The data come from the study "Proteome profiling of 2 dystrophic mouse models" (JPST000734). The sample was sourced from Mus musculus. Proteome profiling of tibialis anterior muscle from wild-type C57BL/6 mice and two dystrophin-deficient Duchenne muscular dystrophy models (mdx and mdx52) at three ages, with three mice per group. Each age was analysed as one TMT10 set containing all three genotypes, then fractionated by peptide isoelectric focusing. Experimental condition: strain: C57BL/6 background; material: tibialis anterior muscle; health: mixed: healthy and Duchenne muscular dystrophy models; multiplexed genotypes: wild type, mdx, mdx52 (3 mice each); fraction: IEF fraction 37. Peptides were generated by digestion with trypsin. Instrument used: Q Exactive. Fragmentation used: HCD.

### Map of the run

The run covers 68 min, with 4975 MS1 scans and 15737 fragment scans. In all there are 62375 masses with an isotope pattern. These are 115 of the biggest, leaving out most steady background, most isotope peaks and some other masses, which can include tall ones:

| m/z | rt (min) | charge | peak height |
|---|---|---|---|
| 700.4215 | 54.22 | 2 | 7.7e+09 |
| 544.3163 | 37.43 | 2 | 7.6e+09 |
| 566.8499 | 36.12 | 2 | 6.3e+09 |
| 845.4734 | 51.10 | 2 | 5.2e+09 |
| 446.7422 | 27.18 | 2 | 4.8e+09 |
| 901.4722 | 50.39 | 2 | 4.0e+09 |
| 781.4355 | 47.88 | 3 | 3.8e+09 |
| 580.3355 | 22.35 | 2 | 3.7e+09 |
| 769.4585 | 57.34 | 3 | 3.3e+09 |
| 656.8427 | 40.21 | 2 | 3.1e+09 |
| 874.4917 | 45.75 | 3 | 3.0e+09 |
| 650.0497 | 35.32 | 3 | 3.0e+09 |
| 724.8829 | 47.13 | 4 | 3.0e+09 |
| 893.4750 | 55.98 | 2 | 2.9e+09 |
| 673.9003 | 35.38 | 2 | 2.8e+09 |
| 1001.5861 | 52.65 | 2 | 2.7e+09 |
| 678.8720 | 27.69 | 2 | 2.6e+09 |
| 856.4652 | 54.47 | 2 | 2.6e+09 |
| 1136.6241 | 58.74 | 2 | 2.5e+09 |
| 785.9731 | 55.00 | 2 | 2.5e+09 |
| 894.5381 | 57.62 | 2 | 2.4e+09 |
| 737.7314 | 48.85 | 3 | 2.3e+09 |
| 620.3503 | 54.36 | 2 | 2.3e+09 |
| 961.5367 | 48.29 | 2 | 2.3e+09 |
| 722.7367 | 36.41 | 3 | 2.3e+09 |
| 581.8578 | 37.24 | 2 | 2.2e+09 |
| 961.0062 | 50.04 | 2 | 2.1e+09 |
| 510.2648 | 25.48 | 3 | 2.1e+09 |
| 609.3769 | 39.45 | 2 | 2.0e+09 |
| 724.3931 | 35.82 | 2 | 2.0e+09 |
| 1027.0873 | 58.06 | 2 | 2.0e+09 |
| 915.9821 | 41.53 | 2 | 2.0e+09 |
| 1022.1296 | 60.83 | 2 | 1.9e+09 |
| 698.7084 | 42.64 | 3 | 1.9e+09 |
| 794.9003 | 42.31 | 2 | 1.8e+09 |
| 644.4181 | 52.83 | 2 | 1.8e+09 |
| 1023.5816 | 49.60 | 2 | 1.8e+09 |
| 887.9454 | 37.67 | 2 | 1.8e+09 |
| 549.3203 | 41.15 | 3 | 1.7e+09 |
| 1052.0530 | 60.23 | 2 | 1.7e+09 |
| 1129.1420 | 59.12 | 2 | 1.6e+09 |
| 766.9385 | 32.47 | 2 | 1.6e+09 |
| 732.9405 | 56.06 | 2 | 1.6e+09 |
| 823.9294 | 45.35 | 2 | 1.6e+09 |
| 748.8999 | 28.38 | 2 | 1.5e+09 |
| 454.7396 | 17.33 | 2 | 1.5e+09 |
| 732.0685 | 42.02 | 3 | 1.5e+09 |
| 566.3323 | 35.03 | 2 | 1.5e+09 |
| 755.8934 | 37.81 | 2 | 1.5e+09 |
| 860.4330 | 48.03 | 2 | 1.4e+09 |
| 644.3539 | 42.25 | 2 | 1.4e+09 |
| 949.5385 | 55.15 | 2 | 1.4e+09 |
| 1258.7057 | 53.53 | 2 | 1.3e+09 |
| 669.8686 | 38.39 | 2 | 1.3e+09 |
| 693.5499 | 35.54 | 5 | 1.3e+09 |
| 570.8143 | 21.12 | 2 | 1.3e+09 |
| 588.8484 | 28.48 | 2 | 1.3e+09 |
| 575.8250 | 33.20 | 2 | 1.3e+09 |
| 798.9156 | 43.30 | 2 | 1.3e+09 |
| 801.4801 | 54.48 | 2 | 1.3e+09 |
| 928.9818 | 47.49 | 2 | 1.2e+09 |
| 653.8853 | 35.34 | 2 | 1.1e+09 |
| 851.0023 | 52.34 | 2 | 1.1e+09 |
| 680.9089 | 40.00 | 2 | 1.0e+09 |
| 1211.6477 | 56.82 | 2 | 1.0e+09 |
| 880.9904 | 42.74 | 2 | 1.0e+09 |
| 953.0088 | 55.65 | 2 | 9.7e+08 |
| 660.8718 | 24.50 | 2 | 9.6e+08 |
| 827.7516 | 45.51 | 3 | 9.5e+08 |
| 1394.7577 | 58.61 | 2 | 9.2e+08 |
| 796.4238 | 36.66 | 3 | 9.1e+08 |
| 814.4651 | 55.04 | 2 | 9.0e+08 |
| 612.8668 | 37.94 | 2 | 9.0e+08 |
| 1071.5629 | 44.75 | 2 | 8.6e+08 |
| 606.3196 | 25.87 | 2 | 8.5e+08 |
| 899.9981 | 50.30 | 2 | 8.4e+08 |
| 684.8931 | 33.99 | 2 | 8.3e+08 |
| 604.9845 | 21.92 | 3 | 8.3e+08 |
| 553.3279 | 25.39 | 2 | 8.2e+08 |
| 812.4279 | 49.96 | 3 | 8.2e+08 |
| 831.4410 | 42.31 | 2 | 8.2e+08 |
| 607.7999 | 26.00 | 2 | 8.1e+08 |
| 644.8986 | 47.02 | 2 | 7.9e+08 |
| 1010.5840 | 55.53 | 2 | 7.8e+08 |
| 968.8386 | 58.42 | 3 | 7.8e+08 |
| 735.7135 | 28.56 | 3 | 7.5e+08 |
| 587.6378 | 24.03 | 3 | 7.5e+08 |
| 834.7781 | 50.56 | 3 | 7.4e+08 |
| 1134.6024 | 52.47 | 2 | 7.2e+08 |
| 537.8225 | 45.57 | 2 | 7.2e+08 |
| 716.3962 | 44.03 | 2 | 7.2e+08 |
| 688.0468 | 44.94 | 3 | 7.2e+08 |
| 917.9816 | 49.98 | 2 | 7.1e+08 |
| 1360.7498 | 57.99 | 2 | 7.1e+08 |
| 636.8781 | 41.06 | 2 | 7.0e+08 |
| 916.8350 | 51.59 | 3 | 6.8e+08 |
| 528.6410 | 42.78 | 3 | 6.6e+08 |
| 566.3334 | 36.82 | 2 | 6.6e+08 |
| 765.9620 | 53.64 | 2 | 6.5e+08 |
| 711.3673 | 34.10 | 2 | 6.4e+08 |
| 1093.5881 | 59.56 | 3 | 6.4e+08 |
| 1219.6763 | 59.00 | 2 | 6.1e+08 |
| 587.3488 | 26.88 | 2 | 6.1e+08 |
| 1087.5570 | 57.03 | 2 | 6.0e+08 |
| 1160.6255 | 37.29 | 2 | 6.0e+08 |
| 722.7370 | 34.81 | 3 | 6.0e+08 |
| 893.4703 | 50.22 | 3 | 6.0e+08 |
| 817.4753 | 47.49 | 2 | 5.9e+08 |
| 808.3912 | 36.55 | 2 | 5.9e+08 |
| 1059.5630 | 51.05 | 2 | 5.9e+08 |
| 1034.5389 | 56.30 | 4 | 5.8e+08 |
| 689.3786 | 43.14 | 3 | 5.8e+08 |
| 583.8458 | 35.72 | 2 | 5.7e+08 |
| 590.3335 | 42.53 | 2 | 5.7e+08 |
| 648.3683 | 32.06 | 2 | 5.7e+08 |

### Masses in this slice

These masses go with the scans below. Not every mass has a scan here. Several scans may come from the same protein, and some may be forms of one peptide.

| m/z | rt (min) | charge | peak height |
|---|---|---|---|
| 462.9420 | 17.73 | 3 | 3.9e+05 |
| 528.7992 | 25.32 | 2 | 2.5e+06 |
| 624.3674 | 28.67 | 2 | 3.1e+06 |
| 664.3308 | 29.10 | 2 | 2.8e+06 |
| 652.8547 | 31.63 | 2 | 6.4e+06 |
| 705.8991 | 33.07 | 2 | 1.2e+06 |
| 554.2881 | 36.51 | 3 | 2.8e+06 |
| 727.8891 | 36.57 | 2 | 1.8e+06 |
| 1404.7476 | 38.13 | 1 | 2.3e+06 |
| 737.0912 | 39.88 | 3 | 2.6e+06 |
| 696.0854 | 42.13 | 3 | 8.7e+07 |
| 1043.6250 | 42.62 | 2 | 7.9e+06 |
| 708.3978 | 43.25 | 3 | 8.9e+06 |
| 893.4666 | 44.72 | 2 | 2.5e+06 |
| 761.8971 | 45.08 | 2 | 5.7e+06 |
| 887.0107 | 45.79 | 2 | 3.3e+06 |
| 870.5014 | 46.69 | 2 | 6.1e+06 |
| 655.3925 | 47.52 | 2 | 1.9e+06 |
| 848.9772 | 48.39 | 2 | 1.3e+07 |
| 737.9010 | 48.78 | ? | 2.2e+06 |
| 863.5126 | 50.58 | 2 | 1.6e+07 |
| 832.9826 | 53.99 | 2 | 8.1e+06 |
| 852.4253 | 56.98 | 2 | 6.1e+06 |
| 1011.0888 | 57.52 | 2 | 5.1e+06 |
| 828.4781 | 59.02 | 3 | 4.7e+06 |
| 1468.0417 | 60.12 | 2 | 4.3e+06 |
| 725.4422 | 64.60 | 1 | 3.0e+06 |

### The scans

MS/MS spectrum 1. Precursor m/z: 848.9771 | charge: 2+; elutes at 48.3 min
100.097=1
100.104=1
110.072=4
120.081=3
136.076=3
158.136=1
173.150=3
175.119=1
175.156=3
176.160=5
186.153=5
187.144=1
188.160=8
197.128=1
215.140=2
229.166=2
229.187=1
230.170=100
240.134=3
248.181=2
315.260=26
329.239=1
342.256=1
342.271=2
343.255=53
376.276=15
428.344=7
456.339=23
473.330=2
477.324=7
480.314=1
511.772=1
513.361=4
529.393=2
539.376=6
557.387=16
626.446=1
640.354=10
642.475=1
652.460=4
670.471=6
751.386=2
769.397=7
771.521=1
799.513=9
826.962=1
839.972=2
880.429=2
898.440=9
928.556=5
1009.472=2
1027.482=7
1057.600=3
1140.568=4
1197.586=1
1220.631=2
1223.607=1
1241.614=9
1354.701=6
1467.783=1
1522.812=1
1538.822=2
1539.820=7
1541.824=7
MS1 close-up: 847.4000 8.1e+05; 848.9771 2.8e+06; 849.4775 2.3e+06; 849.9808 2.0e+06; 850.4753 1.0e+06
Peak assignments: 187.144 -> internal-IT-CO, 197.128 -> internal-IT-H2O, 215.140 -> internal-IT, 230.170 -> whole tag, 315.260 -> a(1), 343.255 -> b(1), 376.276 -> y(1), 428.344 -> a(2), 456.339 -> b(2), 477.324 -> y(2), 529.393 -> a(3), 539.376 -> b(3)-H2O, 557.387 -> b(3), 640.354 -> y(3), 642.475 -> a(4), 652.460 -> b(4)-H2O, 670.471 -> b(4), 751.386 -> y(4)-H2O, 769.397 -> y(4), 771.521 -> a(5), 799.513 -> b(5), 839.972 -> precursor-H2O²⁺, 880.429 -> y(5)-H2O, 898.440 -> y(5), 928.556 -> b(6), 1009.472 -> y(6)-H2O, 1027.482 -> y(6), 1057.600 -> b(7), 1140.568 -> y(7), 1220.631 -> b(8), 1223.607 -> y(8)-H2O, 1241.614 -> y(8), 1354.701 -> y(9)
Putative IDs: {"[+229.1629]-LITLEEEM[+31.9898]TK[+229.1629]": "probable, 90%"}

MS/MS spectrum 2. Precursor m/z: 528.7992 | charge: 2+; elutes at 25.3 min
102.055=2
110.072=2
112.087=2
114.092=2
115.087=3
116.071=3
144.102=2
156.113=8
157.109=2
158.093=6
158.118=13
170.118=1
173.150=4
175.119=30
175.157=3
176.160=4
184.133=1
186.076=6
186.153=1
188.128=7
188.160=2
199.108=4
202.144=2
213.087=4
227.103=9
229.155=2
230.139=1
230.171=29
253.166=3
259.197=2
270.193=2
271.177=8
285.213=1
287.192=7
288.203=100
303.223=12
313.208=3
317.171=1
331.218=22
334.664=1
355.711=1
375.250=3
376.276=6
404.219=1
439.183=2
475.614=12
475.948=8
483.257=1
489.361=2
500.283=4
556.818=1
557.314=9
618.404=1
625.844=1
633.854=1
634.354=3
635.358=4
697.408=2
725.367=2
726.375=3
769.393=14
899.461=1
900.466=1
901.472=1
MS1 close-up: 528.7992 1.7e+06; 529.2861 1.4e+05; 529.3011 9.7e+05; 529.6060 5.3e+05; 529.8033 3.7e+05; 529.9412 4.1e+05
Peak assignments: none made
Putative IDs: no confident match

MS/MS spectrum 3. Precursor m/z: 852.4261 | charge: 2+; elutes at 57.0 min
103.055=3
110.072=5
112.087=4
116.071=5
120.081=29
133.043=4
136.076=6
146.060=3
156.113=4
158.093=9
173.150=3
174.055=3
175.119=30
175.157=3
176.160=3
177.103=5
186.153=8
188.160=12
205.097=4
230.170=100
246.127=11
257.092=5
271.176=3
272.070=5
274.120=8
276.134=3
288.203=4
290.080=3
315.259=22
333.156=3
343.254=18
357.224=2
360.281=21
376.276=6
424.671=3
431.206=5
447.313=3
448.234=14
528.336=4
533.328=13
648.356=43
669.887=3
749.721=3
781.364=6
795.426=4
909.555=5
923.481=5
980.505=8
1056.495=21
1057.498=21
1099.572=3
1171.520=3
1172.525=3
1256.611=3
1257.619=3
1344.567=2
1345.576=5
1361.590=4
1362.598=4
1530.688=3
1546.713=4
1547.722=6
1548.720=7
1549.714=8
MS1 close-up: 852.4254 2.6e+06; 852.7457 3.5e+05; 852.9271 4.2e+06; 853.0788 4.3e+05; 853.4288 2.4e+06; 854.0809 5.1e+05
Peak assignments: 112.087 -> R-NH3 immonium, 120.081 -> F immonium, 133.043 -> C(cam) immonium, 158.093 -> y(1)-NH3, 175.119 -> y(1), 177.103 -> internal-GF-CO, 205.097 -> internal-GF, 230.170 -> whole tag, 246.127 -> internal-C[+57.0215]I-CO, 271.176 -> y(2)-NH3, 272.070 -> internal-EC[+57.0215]-H2O, 274.120 -> internal-C[+57.0215]I, 276.134 -> internal-FQ, 288.203 -> y(2), 290.080 -> internal-EC[+57.0215], 315.259 -> a(1), 333.156 -> internal-FQG, 343.254 -> b(1), 431.206 -> y(3)-NH3, 448.234 -> y(3), 533.328 -> b(2), 648.356 -> b(3), 781.364 -> y(6), 795.426 -> b(4), 923.481 -> b(5), 980.505 -> b(6), 1056.495 -> y(8), 1057.498 -> y(8) iso1, 1171.520 -> y(9), 1172.525 -> y(9) iso1, 1256.611 -> b(8), 1257.619 -> b(8) iso1, 1344.567 -> y(10)-NH3, 1361.590 -> y(10), 1362.598 -> y(10) iso1
Putative IDs: {"[+229.1629]-LW[+3.9949]DFQGFEC[+57.0215]IR": "probable, 90%"}

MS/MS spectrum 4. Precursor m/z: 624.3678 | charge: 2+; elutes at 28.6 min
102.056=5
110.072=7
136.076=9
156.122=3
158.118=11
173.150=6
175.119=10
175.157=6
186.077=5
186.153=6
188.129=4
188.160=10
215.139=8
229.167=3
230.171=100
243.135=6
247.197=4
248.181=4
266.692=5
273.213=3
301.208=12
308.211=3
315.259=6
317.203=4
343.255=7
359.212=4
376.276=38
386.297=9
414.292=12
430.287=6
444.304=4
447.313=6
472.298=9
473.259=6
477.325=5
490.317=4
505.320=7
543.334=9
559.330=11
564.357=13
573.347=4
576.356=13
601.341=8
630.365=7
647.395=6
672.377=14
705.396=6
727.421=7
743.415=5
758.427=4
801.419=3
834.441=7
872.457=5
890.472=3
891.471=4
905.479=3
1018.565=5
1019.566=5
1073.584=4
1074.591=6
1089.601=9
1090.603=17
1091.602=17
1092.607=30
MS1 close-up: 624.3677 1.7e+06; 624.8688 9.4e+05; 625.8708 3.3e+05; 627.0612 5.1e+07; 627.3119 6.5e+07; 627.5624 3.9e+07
Peak assignments: none made
Putative IDs: not identified

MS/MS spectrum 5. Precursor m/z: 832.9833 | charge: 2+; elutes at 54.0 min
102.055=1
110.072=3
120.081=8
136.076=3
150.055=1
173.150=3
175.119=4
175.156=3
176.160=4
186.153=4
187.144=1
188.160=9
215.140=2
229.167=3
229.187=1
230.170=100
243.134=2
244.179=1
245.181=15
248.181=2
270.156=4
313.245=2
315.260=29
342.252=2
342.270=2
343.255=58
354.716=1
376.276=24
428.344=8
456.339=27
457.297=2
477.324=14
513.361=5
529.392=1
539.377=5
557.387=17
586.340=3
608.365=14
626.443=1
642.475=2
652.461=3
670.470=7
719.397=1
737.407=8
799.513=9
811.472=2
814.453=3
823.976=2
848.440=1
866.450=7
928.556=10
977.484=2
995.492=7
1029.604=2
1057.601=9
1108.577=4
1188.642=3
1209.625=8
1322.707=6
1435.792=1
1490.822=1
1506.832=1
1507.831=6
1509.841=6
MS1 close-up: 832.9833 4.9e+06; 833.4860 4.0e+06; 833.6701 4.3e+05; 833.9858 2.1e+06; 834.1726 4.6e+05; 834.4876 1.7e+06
Compared with scan 1, the neutral mass is about 31.99 Da lighter. Shared peaks include that scan's b(2), b(3), b(4), b(5), b(6), b(7), y(1) and y(2). Shifted by that mass: that scan's b(8) to 1188.642, y(3) to 608.365, y(4) to 737.407, y(5) to 866.450, y(6) to 995.492.
Peak assignments: 102.055 -> E immonium, 187.144 -> internal-IT-CO, 215.140 -> internal-IT, 230.170 -> whole tag, 243.134 -> internal-LE, 315.260 -> a(1), 343.255 -> b(1), 376.276 -> y(1), 428.344 -> a(2), 456.339 -> b(2), 477.324 -> y(2), 529.392 -> a(3), 539.377 -> b(3)-H2O, 557.387 -> b(3), 608.365 -> y(3), 642.475 -> a(4), 652.461 -> b(4)-H2O, 670.470 -> b(4), 719.397 -> y(4)-H2O, 737.407 -> y(4), 799.513 -> b(5), 823.976 -> precursor-H2O²⁺, 848.440 -> y(5)-H2O, 866.450 -> y(5), 928.556 -> b(6), 977.484 -> y(6)-H2O, 995.492 -> y(6), 1029.604 -> a(7), 1057.601 -> b(7), 1108.577 -> y(7), 1188.642 -> b(8), 1209.625 -> y(8), 1322.707 -> y(9)
Putative IDs: {"[+229.1629]-LITLEEEMTK[+229.1629]": "secure, 99%"}

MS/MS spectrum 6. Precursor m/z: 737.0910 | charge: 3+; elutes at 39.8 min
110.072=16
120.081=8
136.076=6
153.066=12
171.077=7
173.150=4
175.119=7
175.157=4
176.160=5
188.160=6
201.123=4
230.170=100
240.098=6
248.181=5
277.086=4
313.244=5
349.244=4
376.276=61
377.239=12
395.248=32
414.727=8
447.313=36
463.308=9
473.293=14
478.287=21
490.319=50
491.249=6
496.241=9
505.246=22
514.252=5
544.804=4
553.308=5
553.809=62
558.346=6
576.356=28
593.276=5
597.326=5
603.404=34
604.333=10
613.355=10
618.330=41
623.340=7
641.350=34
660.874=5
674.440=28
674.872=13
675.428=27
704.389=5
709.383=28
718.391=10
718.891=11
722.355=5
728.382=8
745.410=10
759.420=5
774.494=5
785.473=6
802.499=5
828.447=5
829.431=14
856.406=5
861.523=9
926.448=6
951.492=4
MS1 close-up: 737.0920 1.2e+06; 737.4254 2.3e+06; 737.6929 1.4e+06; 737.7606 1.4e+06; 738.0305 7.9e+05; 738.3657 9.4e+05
Peak assignments: 230.170 -> whole tag, 376.276 -> y(1), 395.248 -> b(3)²⁺, 447.313 -> y(2), 544.804 -> b(6)-H2O²⁺, 553.809 -> b(6)²⁺, 558.346 -> y(3)-H2O, 576.356 -> y(3), 618.330 -> b(7)²⁺, 674.872 -> b(8)²⁺, 675.428 -> y(4), 709.383 -> b(9)-H2O²⁺, 718.391 -> b(9)²⁺, 718.891 -> b(9)²⁺ iso1, 774.494 -> y(5), 861.523 -> y(6)
Putative IDs: {"[+229.1629]-SK[+229.1629]DTTDELSVVEAK[+229.1629]": "secure, 99%"}

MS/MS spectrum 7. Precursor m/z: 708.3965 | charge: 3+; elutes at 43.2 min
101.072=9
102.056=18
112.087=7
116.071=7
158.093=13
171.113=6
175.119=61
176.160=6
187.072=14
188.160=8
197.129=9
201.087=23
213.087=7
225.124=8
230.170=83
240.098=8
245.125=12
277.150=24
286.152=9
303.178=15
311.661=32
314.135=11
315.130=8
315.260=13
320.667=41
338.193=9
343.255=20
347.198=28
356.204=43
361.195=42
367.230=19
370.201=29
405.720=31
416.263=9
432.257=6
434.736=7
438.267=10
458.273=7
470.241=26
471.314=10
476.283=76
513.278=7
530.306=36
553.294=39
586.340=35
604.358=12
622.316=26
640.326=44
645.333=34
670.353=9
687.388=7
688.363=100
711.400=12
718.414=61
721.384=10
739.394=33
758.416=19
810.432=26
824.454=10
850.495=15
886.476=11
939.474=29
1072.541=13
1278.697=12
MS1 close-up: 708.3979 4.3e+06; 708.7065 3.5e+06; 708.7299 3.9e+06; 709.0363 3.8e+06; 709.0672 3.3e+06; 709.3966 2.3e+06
Peak assignments: 101.072 -> Q immonium, 112.087 -> R-NH3 immonium, 158.093 -> y(1)-NH3, 175.119 -> y(1), 230.170 -> whole tag, 245.125 -> y(2)-NH3, 314.135 -> internal-PDT, 315.260 -> a(1), 343.255 -> b(1), 458.273 -> y(4)-H2O, 471.314 -> b(2), 476.283 -> y(4), 586.340 -> b(3), 604.358 -> b(6)²⁺, 687.388 -> b(4), 688.363 -> y(6), 718.414 -> b(8)²⁺, 824.454 -> b(10)²⁺
Putative IDs: {"[+229.1629]-LQDTYK[+229.1629]LDPDTISR": "secure, 99%"}
Looks chimeric with: [+229.1629]-HADSVAELGEQIDNLQR [z=3] - 303.178 -> y(2), 416.263 -> y(3), 438.267 -> b(2), 530.306 -> y(4), 553.294 -> b(3), 640.326 -> b(4), 645.333 -> y(5), 739.394 -> b(5), 758.416 -> y(6), 810.432 -> b(6), 886.476 -> y(7), 939.474 -> b(7), 1072.541 -> y(9)

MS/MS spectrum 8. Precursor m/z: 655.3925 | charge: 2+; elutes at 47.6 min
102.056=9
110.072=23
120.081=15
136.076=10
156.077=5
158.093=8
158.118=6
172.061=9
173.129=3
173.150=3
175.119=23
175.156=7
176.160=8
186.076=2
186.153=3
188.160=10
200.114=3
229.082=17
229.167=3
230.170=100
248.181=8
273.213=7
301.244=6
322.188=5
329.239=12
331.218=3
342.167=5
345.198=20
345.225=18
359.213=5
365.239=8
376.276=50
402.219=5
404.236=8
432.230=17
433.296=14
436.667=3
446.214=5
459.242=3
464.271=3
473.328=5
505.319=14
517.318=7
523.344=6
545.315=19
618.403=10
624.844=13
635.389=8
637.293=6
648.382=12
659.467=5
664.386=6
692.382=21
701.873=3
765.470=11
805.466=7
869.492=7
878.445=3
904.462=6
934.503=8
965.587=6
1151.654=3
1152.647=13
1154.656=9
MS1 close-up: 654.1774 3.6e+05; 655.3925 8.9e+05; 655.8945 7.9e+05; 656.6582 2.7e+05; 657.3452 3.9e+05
Peak assignments: 102.056 -> E immonium, 120.081 -> F immonium, 230.170 -> whole tag, 345.198 -> b(1), 376.276 -> y(1), 404.236 -> a(2), 432.230 -> b(2), 505.319 -> y(2), 517.318 -> a(3), 545.315 -> b(3), 618.403 -> y(3), 664.386 -> a(4), 692.382 -> b(4), 765.470 -> y(4), 805.466 -> b(5), 934.503 -> b(6), 965.587 -> y(6)
Putative IDs: {"[+229.1629]-DSLFLEK[+229.1629]": "secure, 99%"}

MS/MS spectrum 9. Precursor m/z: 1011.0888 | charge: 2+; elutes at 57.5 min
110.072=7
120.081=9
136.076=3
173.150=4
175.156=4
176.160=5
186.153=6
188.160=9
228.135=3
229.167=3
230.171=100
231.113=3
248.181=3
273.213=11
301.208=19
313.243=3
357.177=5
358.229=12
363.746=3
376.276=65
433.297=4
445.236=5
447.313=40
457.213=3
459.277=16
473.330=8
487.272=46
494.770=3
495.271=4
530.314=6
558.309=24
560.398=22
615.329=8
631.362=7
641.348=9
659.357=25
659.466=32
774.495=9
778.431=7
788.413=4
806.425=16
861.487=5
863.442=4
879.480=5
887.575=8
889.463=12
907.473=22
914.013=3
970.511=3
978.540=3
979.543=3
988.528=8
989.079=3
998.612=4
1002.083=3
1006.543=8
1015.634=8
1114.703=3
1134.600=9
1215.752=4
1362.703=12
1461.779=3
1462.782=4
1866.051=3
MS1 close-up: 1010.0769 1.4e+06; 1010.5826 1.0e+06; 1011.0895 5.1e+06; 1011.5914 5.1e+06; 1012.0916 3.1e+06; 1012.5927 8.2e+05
Peak assignments: 120.081 -> F immonium, 228.135 -> internal-VQ, 230.171 -> whole tag, 273.213 -> a(1), 301.208 -> b(1), 357.177 -> internal-QLD, 358.229 -> b(2), 376.276 -> y(1), 447.313 -> y(2), 459.277 -> a(3), 487.272 -> b(3), 530.314 -> a(4), 558.309 -> b(4), 560.398 -> y(3), 631.362 -> a(5), 641.348 -> b(5)-H2O, 659.357 -> b(5), 659.466 -> y(4), 774.495 -> y(5), 778.431 -> a(6), 788.413 -> b(6)-H2O, 806.425 -> b(6), 879.480 -> a(7), 887.575 -> y(6), 889.463 -> b(7)-H2O, 907.473 -> b(7), 978.540 -> a(8), 979.543 -> a(8) iso1, 988.528 -> b(8)-H2O, 998.612 -> y(7)-NH3, 1002.083 -> precursor-H2O²⁺, 1006.543 -> b(8), 1015.634 -> y(7), 1114.703 -> y(8), 1134.600 -> b(9), 1215.752 -> y(9), 1362.703 -> b(11), 1461.779 -> b(12), 1462.782 -> b(12) iso1
Putative IDs: {"[+229.1629]-AGEATFTVQLDVLAK[+229.1629]": "secure, 99%"}

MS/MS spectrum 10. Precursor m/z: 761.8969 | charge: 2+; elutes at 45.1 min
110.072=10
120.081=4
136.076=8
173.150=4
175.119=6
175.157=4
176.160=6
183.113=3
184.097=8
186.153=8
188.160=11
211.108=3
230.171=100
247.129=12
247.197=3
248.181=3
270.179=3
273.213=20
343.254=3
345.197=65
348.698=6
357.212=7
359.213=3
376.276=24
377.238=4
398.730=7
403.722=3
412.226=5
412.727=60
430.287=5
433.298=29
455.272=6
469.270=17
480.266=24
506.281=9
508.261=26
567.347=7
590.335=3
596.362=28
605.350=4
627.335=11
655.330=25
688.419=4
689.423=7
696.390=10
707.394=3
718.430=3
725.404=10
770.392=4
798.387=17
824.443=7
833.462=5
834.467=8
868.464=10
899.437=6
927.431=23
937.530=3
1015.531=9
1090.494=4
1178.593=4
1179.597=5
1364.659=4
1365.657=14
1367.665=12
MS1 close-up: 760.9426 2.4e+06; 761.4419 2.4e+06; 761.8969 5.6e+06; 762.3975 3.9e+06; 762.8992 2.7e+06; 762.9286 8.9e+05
Peak assignments: 120.081 -> F immonium, 136.076 -> Y immonium, 230.171 -> whole tag, 345.197 -> b(1), 376.276 -> y(1), 433.298 -> y(2), 480.266 -> a(2), 508.261 -> b(2), 596.362 -> y(3), 627.335 -> a(3), 655.330 -> b(3), 707.394 -> y(4)-H2O, 725.404 -> y(4), 770.392 -> a(4), 798.387 -> b(4), 868.464 -> y(5), 899.437 -> a(5), 927.431 -> b(5), 1015.531 -> y(6), 1090.494 -> b(6), 1178.593 -> y(7), 1179.597 -> y(7) iso1
Putative IDs: {"[+229.1629]-DYFE[+14.0157]EYGK[+229.1629]": "probable, 90%"}

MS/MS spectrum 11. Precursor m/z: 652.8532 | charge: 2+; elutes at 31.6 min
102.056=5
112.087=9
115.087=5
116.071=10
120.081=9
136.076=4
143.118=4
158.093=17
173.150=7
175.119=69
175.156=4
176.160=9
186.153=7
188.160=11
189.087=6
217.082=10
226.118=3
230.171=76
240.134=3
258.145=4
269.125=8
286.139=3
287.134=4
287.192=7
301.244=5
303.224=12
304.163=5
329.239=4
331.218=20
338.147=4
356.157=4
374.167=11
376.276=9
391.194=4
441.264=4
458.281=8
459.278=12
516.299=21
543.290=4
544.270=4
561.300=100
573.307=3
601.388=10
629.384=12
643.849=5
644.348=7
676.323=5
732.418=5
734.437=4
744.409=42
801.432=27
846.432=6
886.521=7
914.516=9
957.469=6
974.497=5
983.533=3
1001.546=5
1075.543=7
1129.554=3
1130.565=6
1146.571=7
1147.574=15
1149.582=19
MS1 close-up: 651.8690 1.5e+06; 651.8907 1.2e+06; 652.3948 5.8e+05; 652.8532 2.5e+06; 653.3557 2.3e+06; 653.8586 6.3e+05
Peak assignments: 102.056 -> E immonium, 112.087 -> R-NH3 immonium, 158.093 -> y(1)-NH3, 175.119 -> y(1), 189.087 -> internal-SE-CO, 217.082 -> internal-SE, 230.171 -> whole tag, 240.134 -> internal-GLS-H2O, 258.145 -> internal-GLS, 286.139 -> internal-GLD, 287.134 -> y(2)-NH3, 303.224 -> a(1), 304.163 -> y(2), 331.218 -> b(1), 374.167 -> y(3)-NH3, 391.194 -> y(3), 441.264 -> b(2)-H2O, 459.278 -> b(2), 516.299 -> b(3), 543.290 -> y(5)-H2O, 544.270 -> y(5)-NH3, 561.300 -> y(5), 601.388 -> a(4), 629.384 -> b(4), 643.849 -> precursor-H2O²⁺, 644.348 -> precursor-NH3²⁺, 676.323 -> y(6), 744.409 -> b(5), 801.432 -> b(6), 846.432 -> y(8), 886.521 -> a(7), 914.516 -> b(7), 957.469 -> y(9)-NH3, 974.497 -> y(9), 983.533 -> b(8)-H2O, 1001.546 -> b(8)
Putative IDs: {"[+229.1629]-TQGLDGLSER": "secure, 99%"}

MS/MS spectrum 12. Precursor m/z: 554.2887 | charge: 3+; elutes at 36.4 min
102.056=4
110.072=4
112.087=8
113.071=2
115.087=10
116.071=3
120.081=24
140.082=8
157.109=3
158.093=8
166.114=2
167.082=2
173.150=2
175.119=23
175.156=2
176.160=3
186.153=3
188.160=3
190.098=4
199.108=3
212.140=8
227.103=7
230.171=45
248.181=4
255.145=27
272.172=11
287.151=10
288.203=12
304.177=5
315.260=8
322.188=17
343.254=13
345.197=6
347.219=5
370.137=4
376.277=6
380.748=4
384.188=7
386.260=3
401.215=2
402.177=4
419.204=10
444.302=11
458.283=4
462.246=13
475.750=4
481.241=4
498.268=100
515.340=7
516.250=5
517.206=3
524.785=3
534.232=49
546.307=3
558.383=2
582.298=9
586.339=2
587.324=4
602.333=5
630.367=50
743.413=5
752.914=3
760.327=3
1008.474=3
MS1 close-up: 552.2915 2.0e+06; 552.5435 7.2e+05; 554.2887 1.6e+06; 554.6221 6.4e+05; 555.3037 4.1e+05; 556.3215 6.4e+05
Peak assignments: none made
Putative IDs: no reliable match

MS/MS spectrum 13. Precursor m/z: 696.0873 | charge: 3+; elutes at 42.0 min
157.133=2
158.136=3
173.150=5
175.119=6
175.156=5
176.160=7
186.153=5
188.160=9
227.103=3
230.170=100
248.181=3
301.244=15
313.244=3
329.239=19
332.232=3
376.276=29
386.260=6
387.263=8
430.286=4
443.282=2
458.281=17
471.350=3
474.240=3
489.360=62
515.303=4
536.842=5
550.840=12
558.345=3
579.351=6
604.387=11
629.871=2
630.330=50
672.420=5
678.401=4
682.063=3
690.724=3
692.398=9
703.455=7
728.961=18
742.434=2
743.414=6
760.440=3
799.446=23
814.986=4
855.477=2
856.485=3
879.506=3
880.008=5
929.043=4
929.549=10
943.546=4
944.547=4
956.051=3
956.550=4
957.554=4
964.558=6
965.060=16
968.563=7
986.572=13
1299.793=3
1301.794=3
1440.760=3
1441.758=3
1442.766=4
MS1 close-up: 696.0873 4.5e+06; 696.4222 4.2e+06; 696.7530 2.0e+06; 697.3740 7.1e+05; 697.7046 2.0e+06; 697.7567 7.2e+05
Peak assignments: 227.103 -> internal-PE, 230.170 -> whole tag, 301.244 -> a(1), 329.239 -> b(1), 376.276 -> y(1), 430.286 -> a(2), 458.281 -> b(2), 471.350 -> y(2)-H2O, 489.360 -> y(2), 515.303 -> b(3), 550.840 -> b(6)²⁺, 579.351 -> b(7)²⁺, 604.387 -> y(3), 630.330 -> b(4), 672.420 -> y(8)²⁺, 692.398 -> b(9)²⁺, 703.455 -> y(4), 728.961 -> y(9)²⁺, 743.414 -> b(5), 799.446 -> b(11)²⁺, 814.986 -> y(11)²⁺, 879.506 -> y(12)²⁺, 880.008 -> y(12)²⁺ iso1, 929.549 -> y(6), 968.563 -> y(7)-H2O, 986.572 -> y(7)
Putative IDs: {"[+229.1629]-VEGDIK[+229.1629]GPEVDIK[+229.1629]": "uncertain, 50%", "[+229.1629]-VEGDLK[+229.1629]GPEVDIK[+229.1629]": "uncertain, 50%"}

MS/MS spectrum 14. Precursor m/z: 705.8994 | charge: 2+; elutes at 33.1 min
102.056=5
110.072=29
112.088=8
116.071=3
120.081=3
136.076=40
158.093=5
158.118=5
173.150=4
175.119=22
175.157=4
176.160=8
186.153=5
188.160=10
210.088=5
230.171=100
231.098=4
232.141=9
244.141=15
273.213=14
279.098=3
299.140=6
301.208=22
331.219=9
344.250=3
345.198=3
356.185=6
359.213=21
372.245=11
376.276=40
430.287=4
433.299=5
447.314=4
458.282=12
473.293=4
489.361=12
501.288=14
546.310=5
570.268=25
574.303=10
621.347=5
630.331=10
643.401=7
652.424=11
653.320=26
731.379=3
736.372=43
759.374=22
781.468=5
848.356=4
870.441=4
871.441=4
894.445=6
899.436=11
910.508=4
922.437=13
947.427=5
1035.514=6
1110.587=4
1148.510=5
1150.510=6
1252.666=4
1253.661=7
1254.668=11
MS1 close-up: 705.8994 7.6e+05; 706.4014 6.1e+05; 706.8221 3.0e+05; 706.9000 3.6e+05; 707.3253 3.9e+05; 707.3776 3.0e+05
Peak assignments: 102.056 -> E immonium, 136.076 -> Y immonium, 230.171 -> whole tag, 273.213 -> a(1), 301.208 -> b(1), 344.250 -> a(2), 372.245 -> b(2), 376.276 -> y(1), 473.293 -> a(3), 489.361 -> y(2), 501.288 -> b(3), 630.331 -> b(4), 652.424 -> y(3), 731.379 -> a(5), 759.374 -> b(5), 781.468 -> y(4), 894.445 -> a(6), 910.508 -> y(5), 922.437 -> b(6), 1035.514 -> b(7), 1110.587 -> y(7)
Putative IDs: {"[+229.1629]-AAQ[+0.9840]EEYIK[+229.1629]": "secure, 99%"}

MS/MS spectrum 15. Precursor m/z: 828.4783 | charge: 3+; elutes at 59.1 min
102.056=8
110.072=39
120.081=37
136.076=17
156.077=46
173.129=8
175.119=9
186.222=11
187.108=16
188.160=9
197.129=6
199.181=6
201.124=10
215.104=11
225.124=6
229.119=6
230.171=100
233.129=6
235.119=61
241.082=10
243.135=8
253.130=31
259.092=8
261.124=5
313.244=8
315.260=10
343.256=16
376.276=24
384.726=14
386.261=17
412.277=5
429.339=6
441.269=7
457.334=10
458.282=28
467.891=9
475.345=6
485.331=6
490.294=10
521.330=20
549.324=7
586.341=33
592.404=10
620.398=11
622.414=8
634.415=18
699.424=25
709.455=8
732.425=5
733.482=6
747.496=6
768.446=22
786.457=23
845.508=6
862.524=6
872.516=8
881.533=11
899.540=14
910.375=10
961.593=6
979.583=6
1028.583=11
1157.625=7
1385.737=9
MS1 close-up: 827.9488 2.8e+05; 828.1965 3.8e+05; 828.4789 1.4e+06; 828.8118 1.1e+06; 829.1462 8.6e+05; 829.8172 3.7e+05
Peak assignments: 102.056 -> E immonium, 110.072 -> H immonium, 136.076 -> Y immonium, 156.077 -> y(1), 230.171 -> whole tag, 235.119 -> y(2)-H2O, 253.130 -> y(2), 315.260 -> a(1), 343.256 -> b(1), 458.282 -> b(2), 586.341 -> b(3), 620.398 -> internal-YK[+229.1629]V, 634.415 -> internal-IYK[+229.1629], 699.424 -> b(4), 709.455 -> y(4), 733.482 -> internal-IYK[+229.1629]V, 747.496 -> internal-IIYK[+229.1629], 768.446 -> b(5)-H2O, 786.457 -> b(5), 872.516 -> y(5), 881.533 -> b(6)-H2O, 899.540 -> b(6), 1028.583 -> b(7), 1157.625 -> b(8), 1385.737 -> b(10)
Putative IDs: {"[+229.1629]-IDQISIEELDIIYK[+229.1629]VPH": "secure, 99%"}

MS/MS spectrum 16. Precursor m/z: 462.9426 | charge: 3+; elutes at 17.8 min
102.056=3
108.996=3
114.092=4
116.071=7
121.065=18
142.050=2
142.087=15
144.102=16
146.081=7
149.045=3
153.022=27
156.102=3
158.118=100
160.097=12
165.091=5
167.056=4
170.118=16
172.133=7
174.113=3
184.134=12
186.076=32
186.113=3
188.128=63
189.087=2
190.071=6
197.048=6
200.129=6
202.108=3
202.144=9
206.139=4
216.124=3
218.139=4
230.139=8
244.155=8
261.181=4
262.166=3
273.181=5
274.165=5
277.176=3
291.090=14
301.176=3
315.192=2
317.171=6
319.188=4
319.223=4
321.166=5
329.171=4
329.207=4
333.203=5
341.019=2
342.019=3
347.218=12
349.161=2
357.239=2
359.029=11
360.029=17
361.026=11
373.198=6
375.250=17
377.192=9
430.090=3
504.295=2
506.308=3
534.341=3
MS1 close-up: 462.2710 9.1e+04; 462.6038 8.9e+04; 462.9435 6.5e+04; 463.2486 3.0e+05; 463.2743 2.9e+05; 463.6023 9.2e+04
Peak assignments: none made
Putative IDs: no peptide assigned

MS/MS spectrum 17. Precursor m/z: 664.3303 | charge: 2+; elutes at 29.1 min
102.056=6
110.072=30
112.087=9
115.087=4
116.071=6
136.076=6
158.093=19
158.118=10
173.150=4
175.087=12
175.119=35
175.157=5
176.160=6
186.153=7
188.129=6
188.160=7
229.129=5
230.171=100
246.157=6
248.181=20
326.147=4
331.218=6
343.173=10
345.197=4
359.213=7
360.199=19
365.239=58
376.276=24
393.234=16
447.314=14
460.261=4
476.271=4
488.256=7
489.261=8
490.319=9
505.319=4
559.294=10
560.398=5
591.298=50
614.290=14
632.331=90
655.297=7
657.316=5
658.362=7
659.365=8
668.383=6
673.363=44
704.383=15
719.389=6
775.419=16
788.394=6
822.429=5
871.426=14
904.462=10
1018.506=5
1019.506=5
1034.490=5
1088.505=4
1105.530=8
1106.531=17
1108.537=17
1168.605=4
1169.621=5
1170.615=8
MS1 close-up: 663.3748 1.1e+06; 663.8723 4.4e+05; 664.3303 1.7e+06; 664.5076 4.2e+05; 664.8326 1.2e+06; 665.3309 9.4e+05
Peak assignments: 102.056 -> E immonium, 112.087 -> R-NH3 immonium, 136.076 -> Y immonium, 158.093 -> y(1)-NH3, 175.119 -> y(1), 229.129 -> y(2)-NH3, 230.171 -> whole tag, 246.157 -> y(2), 343.173 -> y(3)-NH3, 360.199 -> y(3), 365.239 -> a(1), 393.234 -> b(1), 476.271 -> b(2)-CH4SO, 591.298 -> b(3)-CH4SO, 632.331 -> precursor-CH4SO²⁺, 655.297 -> b(3), 673.363 -> y(6), 704.383 -> b(4)-CH4SO, 775.419 -> b(5)-CH4SO, 788.394 -> y(7), 871.426 -> y(8)-CH4SO, 904.462 -> b(6)-CH4SO, 1018.506 -> b(7)-CH4SO, 1019.506 -> b(7)-CH4SO iso1
Putative IDs: {"[+229.1629]-YM[+15.9949]DLAENAR": "secure, 99%"}

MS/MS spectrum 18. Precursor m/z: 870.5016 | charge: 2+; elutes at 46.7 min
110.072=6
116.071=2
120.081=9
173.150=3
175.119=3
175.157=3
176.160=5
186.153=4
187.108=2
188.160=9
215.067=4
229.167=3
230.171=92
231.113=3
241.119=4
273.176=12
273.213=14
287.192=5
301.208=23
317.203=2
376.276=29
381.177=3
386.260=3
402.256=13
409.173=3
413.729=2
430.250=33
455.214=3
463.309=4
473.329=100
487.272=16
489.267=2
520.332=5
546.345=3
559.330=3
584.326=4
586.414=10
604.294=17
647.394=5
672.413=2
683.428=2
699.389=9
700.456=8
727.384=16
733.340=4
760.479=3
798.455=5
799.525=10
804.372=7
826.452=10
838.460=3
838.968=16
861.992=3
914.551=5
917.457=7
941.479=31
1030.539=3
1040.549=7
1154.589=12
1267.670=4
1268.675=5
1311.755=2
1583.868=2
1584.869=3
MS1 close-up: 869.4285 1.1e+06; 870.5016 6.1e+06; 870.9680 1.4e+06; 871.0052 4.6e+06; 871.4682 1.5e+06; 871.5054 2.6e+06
Peak assignments: 230.171 -> whole tag, 241.119 -> internal-PE[+14.0157], 273.213 -> a(1), 301.208 -> b(1), 376.276 -> y(1), 402.256 -> a(2), 430.250 -> b(2), 455.214 -> internal-PE[+14.0157]VD, 473.329 -> y(2), 487.272 -> b(3), 584.326 -> b(4), 586.414 -> y(3), 683.428 -> y(4)-NH3, 699.389 -> a(5), 700.456 -> y(4), 727.384 -> b(5), 798.455 -> a(6), 799.525 -> y(5), 826.452 -> b(6), 861.992 -> precursor-NH3²⁺, 914.551 -> y(6), 941.479 -> b(7), 1040.549 -> b(8), 1154.589 -> b(9), 1267.670 -> b(10), 1268.675 -> b(10) iso1
Putative IDs: {"[+229.1629]-AEGPE[+14.0157]VDVNLPK[+229.1629]": "probable, 90%"}

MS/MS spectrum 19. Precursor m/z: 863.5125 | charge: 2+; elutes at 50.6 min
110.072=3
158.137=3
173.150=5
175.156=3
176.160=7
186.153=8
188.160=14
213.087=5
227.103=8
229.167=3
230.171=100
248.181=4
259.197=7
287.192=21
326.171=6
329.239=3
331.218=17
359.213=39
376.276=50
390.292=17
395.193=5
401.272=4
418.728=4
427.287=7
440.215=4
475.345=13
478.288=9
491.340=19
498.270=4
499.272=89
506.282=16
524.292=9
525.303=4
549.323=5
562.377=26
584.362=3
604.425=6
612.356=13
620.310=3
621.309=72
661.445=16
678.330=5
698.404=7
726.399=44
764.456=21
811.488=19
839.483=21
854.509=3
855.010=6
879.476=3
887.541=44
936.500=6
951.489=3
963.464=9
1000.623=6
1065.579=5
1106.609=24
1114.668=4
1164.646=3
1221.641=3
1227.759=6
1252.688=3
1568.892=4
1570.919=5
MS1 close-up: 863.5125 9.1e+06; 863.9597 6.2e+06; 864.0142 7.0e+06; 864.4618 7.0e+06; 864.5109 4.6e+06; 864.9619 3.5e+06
Peak assignments: 213.087 -> internal-PD, 227.103 -> internal-PE, 230.171 -> whole tag, 259.197 -> a(1), 287.192 -> b(1), 326.171 -> internal-PDI, 376.276 -> y(1), 440.215 -> internal-PDIN, 475.345 -> y(2), 499.272 -> b(3), 549.323 -> y(8)-NH3²⁺, 562.377 -> y(3), 584.362 -> a(4), 612.356 -> b(4), 661.445 -> y(4), 698.404 -> a(5), 726.399 -> b(5), 811.488 -> a(6), 839.483 -> b(6), 854.509 -> precursor-H2O²⁺, 855.010 -> precursor-H2O²⁺ iso1, 887.541 -> y(6), 1000.623 -> y(7), 1065.579 -> b(8), 1114.668 -> y(8), 1164.646 -> b(9), 1227.759 -> y(9)
Putative IDs: {"[+229.1629]-GPDINLPEVSVK[+229.1629]": "secure, 99%"}

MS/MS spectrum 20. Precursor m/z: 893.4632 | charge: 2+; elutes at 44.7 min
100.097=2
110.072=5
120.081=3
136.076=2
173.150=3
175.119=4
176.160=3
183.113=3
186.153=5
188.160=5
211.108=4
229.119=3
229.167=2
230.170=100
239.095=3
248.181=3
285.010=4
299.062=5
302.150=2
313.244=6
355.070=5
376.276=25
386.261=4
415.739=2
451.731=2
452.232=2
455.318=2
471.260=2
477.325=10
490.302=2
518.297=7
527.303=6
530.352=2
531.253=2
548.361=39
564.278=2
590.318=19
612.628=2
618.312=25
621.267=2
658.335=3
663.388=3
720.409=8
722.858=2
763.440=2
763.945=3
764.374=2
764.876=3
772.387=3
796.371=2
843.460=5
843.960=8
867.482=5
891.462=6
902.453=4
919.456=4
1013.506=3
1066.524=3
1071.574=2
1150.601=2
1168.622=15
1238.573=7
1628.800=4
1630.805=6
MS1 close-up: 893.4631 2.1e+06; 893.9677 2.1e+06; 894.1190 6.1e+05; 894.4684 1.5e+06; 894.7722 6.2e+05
Peak assignments: 120.081 -> F immonium, 230.170 -> whole tag, 302.150 -> internal-PGF, 376.276 -> y(1), 477.325 -> y(2), 530.352 -> y(3)-H2O, 548.361 -> y(3), 590.318 -> a(2), 618.312 -> b(2), 621.267 -> internal-PGFFGD, 663.388 -> y(4), 720.409 -> y(5), 772.387 -> b(4), 867.482 -> y(6), 891.462 -> a(5), 919.456 -> b(5), 1066.524 -> b(6), 1071.574 -> y(8), 1150.601 -> y(9)-H2O, 1168.622 -> y(9), 1238.573 -> b(8)
Putative IDs: {"[+229.1629]-C[+57.0215]K[+100.0160]PGFFGDATK[+229.1629]": "probable, 90%"}

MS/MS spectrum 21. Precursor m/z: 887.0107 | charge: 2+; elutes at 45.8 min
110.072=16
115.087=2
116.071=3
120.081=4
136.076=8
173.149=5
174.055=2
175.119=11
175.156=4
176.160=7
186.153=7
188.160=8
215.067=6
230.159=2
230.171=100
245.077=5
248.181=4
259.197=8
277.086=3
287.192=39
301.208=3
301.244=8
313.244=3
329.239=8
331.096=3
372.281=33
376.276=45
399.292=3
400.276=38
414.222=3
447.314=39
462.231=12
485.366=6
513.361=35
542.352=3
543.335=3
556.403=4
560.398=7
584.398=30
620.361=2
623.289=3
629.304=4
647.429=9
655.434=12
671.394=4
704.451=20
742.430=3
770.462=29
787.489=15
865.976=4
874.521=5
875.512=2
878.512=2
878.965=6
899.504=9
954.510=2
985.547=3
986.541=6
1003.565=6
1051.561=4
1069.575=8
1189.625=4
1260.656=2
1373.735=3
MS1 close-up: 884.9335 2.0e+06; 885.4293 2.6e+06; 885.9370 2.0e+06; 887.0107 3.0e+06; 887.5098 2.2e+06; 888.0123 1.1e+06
Peak assignments: 230.171 -> whole tag, 245.077 -> internal-DE, 259.197 -> a(1), 287.192 -> b(1), 372.281 -> a(2), 376.276 -> y(1), 400.276 -> b(2), 447.314 -> y(2), 485.366 -> a(3), 513.361 -> b(3), 556.403 -> a(4), 560.398 -> y(3), 584.398 -> b(4), 647.429 -> y(4), 655.434 -> b(5), 704.451 -> y(5), 770.462 -> b(6), 787.489 -> y(6), 874.521 -> y(7), 899.504 -> b(7), 985.547 -> y(8)-H2O, 986.541 -> b(8), 1003.565 -> y(8), 1051.561 -> b(9)-H2O, 1069.575 -> b(9), 1189.625 -> y(10), 1260.656 -> y(11)
Putative IDs: {"[+229.1629]-GILAADEST[-18.0106]GSIAK[+229.1629]": "probable, 90%"}

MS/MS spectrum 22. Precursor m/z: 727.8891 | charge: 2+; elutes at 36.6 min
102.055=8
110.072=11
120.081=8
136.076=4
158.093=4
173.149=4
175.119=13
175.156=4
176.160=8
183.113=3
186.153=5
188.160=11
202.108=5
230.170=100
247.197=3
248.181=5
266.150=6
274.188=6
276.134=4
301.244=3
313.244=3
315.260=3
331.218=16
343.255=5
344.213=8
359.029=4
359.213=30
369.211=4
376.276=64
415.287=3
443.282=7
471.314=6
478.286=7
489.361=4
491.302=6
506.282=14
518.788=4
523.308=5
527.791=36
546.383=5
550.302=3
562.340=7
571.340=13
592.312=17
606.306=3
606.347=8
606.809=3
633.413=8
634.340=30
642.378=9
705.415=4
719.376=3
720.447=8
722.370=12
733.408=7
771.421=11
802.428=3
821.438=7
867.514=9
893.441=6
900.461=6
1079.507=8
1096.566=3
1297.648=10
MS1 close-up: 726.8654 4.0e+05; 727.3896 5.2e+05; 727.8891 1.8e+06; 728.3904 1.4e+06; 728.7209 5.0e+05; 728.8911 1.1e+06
Peak assignments: 102.055 -> E immonium, 120.081 -> F immonium, 230.170 -> whole tag, 331.218 -> a(1), 359.213 -> b(1), 376.276 -> y(1), 478.286 -> a(2), 491.302 -> y(2), 506.282 -> b(2), 562.340 -> y(3), 606.347 -> a(3), 634.340 -> b(3), 705.415 -> a(4), 719.376 -> precursor-NH3²⁺, 722.370 -> y(4), 733.408 -> b(4), 821.438 -> y(5), 893.441 -> b(5), 1079.507 -> b(7), 1096.566 -> y(7)
Putative IDs: {"[+229.1629]-EFQVC[+57.0215]ADK[+229.1629]": "secure, 99%"}

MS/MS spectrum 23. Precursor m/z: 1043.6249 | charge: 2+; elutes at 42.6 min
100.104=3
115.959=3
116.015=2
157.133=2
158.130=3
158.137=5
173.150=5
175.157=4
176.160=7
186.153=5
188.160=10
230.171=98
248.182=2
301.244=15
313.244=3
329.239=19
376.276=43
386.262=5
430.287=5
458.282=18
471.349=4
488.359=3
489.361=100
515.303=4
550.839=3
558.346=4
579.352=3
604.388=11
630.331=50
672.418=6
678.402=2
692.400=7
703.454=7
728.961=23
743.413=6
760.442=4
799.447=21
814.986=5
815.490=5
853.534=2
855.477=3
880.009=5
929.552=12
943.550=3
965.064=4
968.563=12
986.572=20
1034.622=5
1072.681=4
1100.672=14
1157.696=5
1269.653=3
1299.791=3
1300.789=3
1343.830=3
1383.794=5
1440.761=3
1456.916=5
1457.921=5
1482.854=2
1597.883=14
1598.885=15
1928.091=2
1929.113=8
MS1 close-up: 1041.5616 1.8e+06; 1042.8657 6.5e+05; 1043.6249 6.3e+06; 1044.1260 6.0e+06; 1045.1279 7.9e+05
Peak assignments: 230.171 -> whole tag, 301.244 -> a(1), 329.239 -> b(1), 376.276 -> y(1), 430.287 -> a(2), 458.282 -> b(2), 471.349 -> y(2)-H2O, 489.361 -> y(2), 515.303 -> b(3), 550.839 -> b(6)²⁺, 579.352 -> b(7)²⁺, 604.388 -> y(3), 630.331 -> b(4), 672.418 -> y(8)²⁺, 692.400 -> b(9)²⁺, 703.454 -> y(4), 728.961 -> y(9)²⁺, 743.413 -> b(5), 799.447 -> b(11)²⁺, 814.986 -> y(11)²⁺, 815.490 -> y(11)²⁺ iso1, 929.552 -> y(6), 968.563 -> y(7)-H2O, 986.572 -> y(7), 1034.622 -> precursor-H2O²⁺, 1072.681 -> a(6), 1100.672 -> b(6), 1157.696 -> b(7), 1343.830 -> y(8), 1383.794 -> b(9), 1456.916 -> y(9), 1457.921 -> y(9) iso1, 1482.854 -> b(10), 1597.883 -> b(11), 1598.885 -> b(11) iso1
Putative IDs: {"[+229.1629]-VEGDIK[+229.1629]GPEVDIK[+229.1629]": "uncertain, 50%", "[+229.1629]-VEGDLK[+229.1629]GPEVDIK[+229.1629]": "uncertain, 50%"}

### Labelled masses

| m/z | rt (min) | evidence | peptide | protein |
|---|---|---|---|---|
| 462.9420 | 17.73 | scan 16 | unlabelled | - |
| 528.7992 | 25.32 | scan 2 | unlabelled | - |
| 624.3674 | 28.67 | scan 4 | unlabelled | - |
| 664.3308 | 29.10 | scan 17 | [+229.1629]-YM[+15.9949]DLAENAR | Specc1l |
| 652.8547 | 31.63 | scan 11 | [+229.1629]-TQGLDGLSER | Aldoa |
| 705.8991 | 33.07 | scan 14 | [+229.1629]-AAQ[+0.9840]EEYIK[+229.1629] | Aldoa |
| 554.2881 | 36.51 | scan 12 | unlabelled | - |
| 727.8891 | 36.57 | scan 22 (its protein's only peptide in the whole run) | [+229.1629]-EFQVC[+57.0215]ADK[+229.1629] | Armcx3 (rests on one peptide) |
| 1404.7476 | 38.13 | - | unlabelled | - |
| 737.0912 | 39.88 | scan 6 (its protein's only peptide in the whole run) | [+229.1629]-SK[+229.1629]DTTDELSVVEAK[+229.1629] | Gjc3 (rests on one peptide) |
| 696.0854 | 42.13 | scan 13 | [+229.1629]-VEGDIK[+229.1629]GPEVDIK[+229.1629] (I or L uncertain) | Ahnak |
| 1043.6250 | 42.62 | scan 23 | [+229.1629]-VEGDIK[+229.1629]GPEVDIK[+229.1629] (I or L uncertain) | Ahnak |
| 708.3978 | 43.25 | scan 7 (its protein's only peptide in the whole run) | [+229.1629]-LQDTYK[+229.1629]LDPDTISR | P4ha2 (rests on one peptide) |
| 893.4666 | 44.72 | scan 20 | [+229.1629]-C[+57.0215]K[+100.0160]PGFFGDATK[+229.1629] | Hspg2 |
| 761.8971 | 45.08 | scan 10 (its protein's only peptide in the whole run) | [+229.1629]-DYFE[+14.0157]EYGK[+229.1629] | Hnrnpa2b1 (rests on one peptide) |
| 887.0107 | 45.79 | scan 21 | [+229.1629]-GILAADEST[-18.0106]GSIAK[+229.1629] | Aldoa |
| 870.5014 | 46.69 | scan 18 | [+229.1629]-AEGPE[+14.0157]VDVNLPK[+229.1629] | Ahnak |
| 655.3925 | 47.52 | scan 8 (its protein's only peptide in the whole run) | [+229.1629]-DSLFLEK[+229.1629] | Fyn (rests on one peptide) |
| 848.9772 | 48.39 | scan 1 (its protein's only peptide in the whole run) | [+229.1629]-LITLEEEM[+31.9898]TK[+229.1629] | P4hb (rests on one peptide) |
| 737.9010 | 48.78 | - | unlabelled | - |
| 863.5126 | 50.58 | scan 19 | [+229.1629]-GPDINLPEVSVK[+229.1629] | Ahnak |
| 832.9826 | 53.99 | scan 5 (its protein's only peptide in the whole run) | [+229.1629]-LITLEEEMTK[+229.1629] | P4hb (rests on one peptide) |
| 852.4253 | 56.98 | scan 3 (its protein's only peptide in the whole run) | [+229.1629]-LW[+3.9949]DFQGFEC[+57.0215]IR | Pafah1b1 (rests on one peptide) |
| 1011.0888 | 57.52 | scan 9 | [+229.1629]-AGEATFTVQLDVLAK[+229.1629] | Myot |
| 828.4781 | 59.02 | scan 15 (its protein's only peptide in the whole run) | [+229.1629]-IDQISIEELDIIYK[+229.1629]VPH | Drg1 (rests on one peptide) |
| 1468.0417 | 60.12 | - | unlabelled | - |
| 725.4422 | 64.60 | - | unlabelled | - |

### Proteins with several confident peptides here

- Scans 11, 14 and 21: 3 peptides of Fructose-bisphosphate aldolase A (Aldoa, P05064). These scans cover residues 29-42, 125-134 and 323-330 of its 364 residues.
- Scans 13, 18, 19 and 23: 3 peptides of AHNAK nucleoprotein (Ahnak, E9Q616). These scans cover residues 683-694, 763-774 and 2462-2474 of its 5656 residues.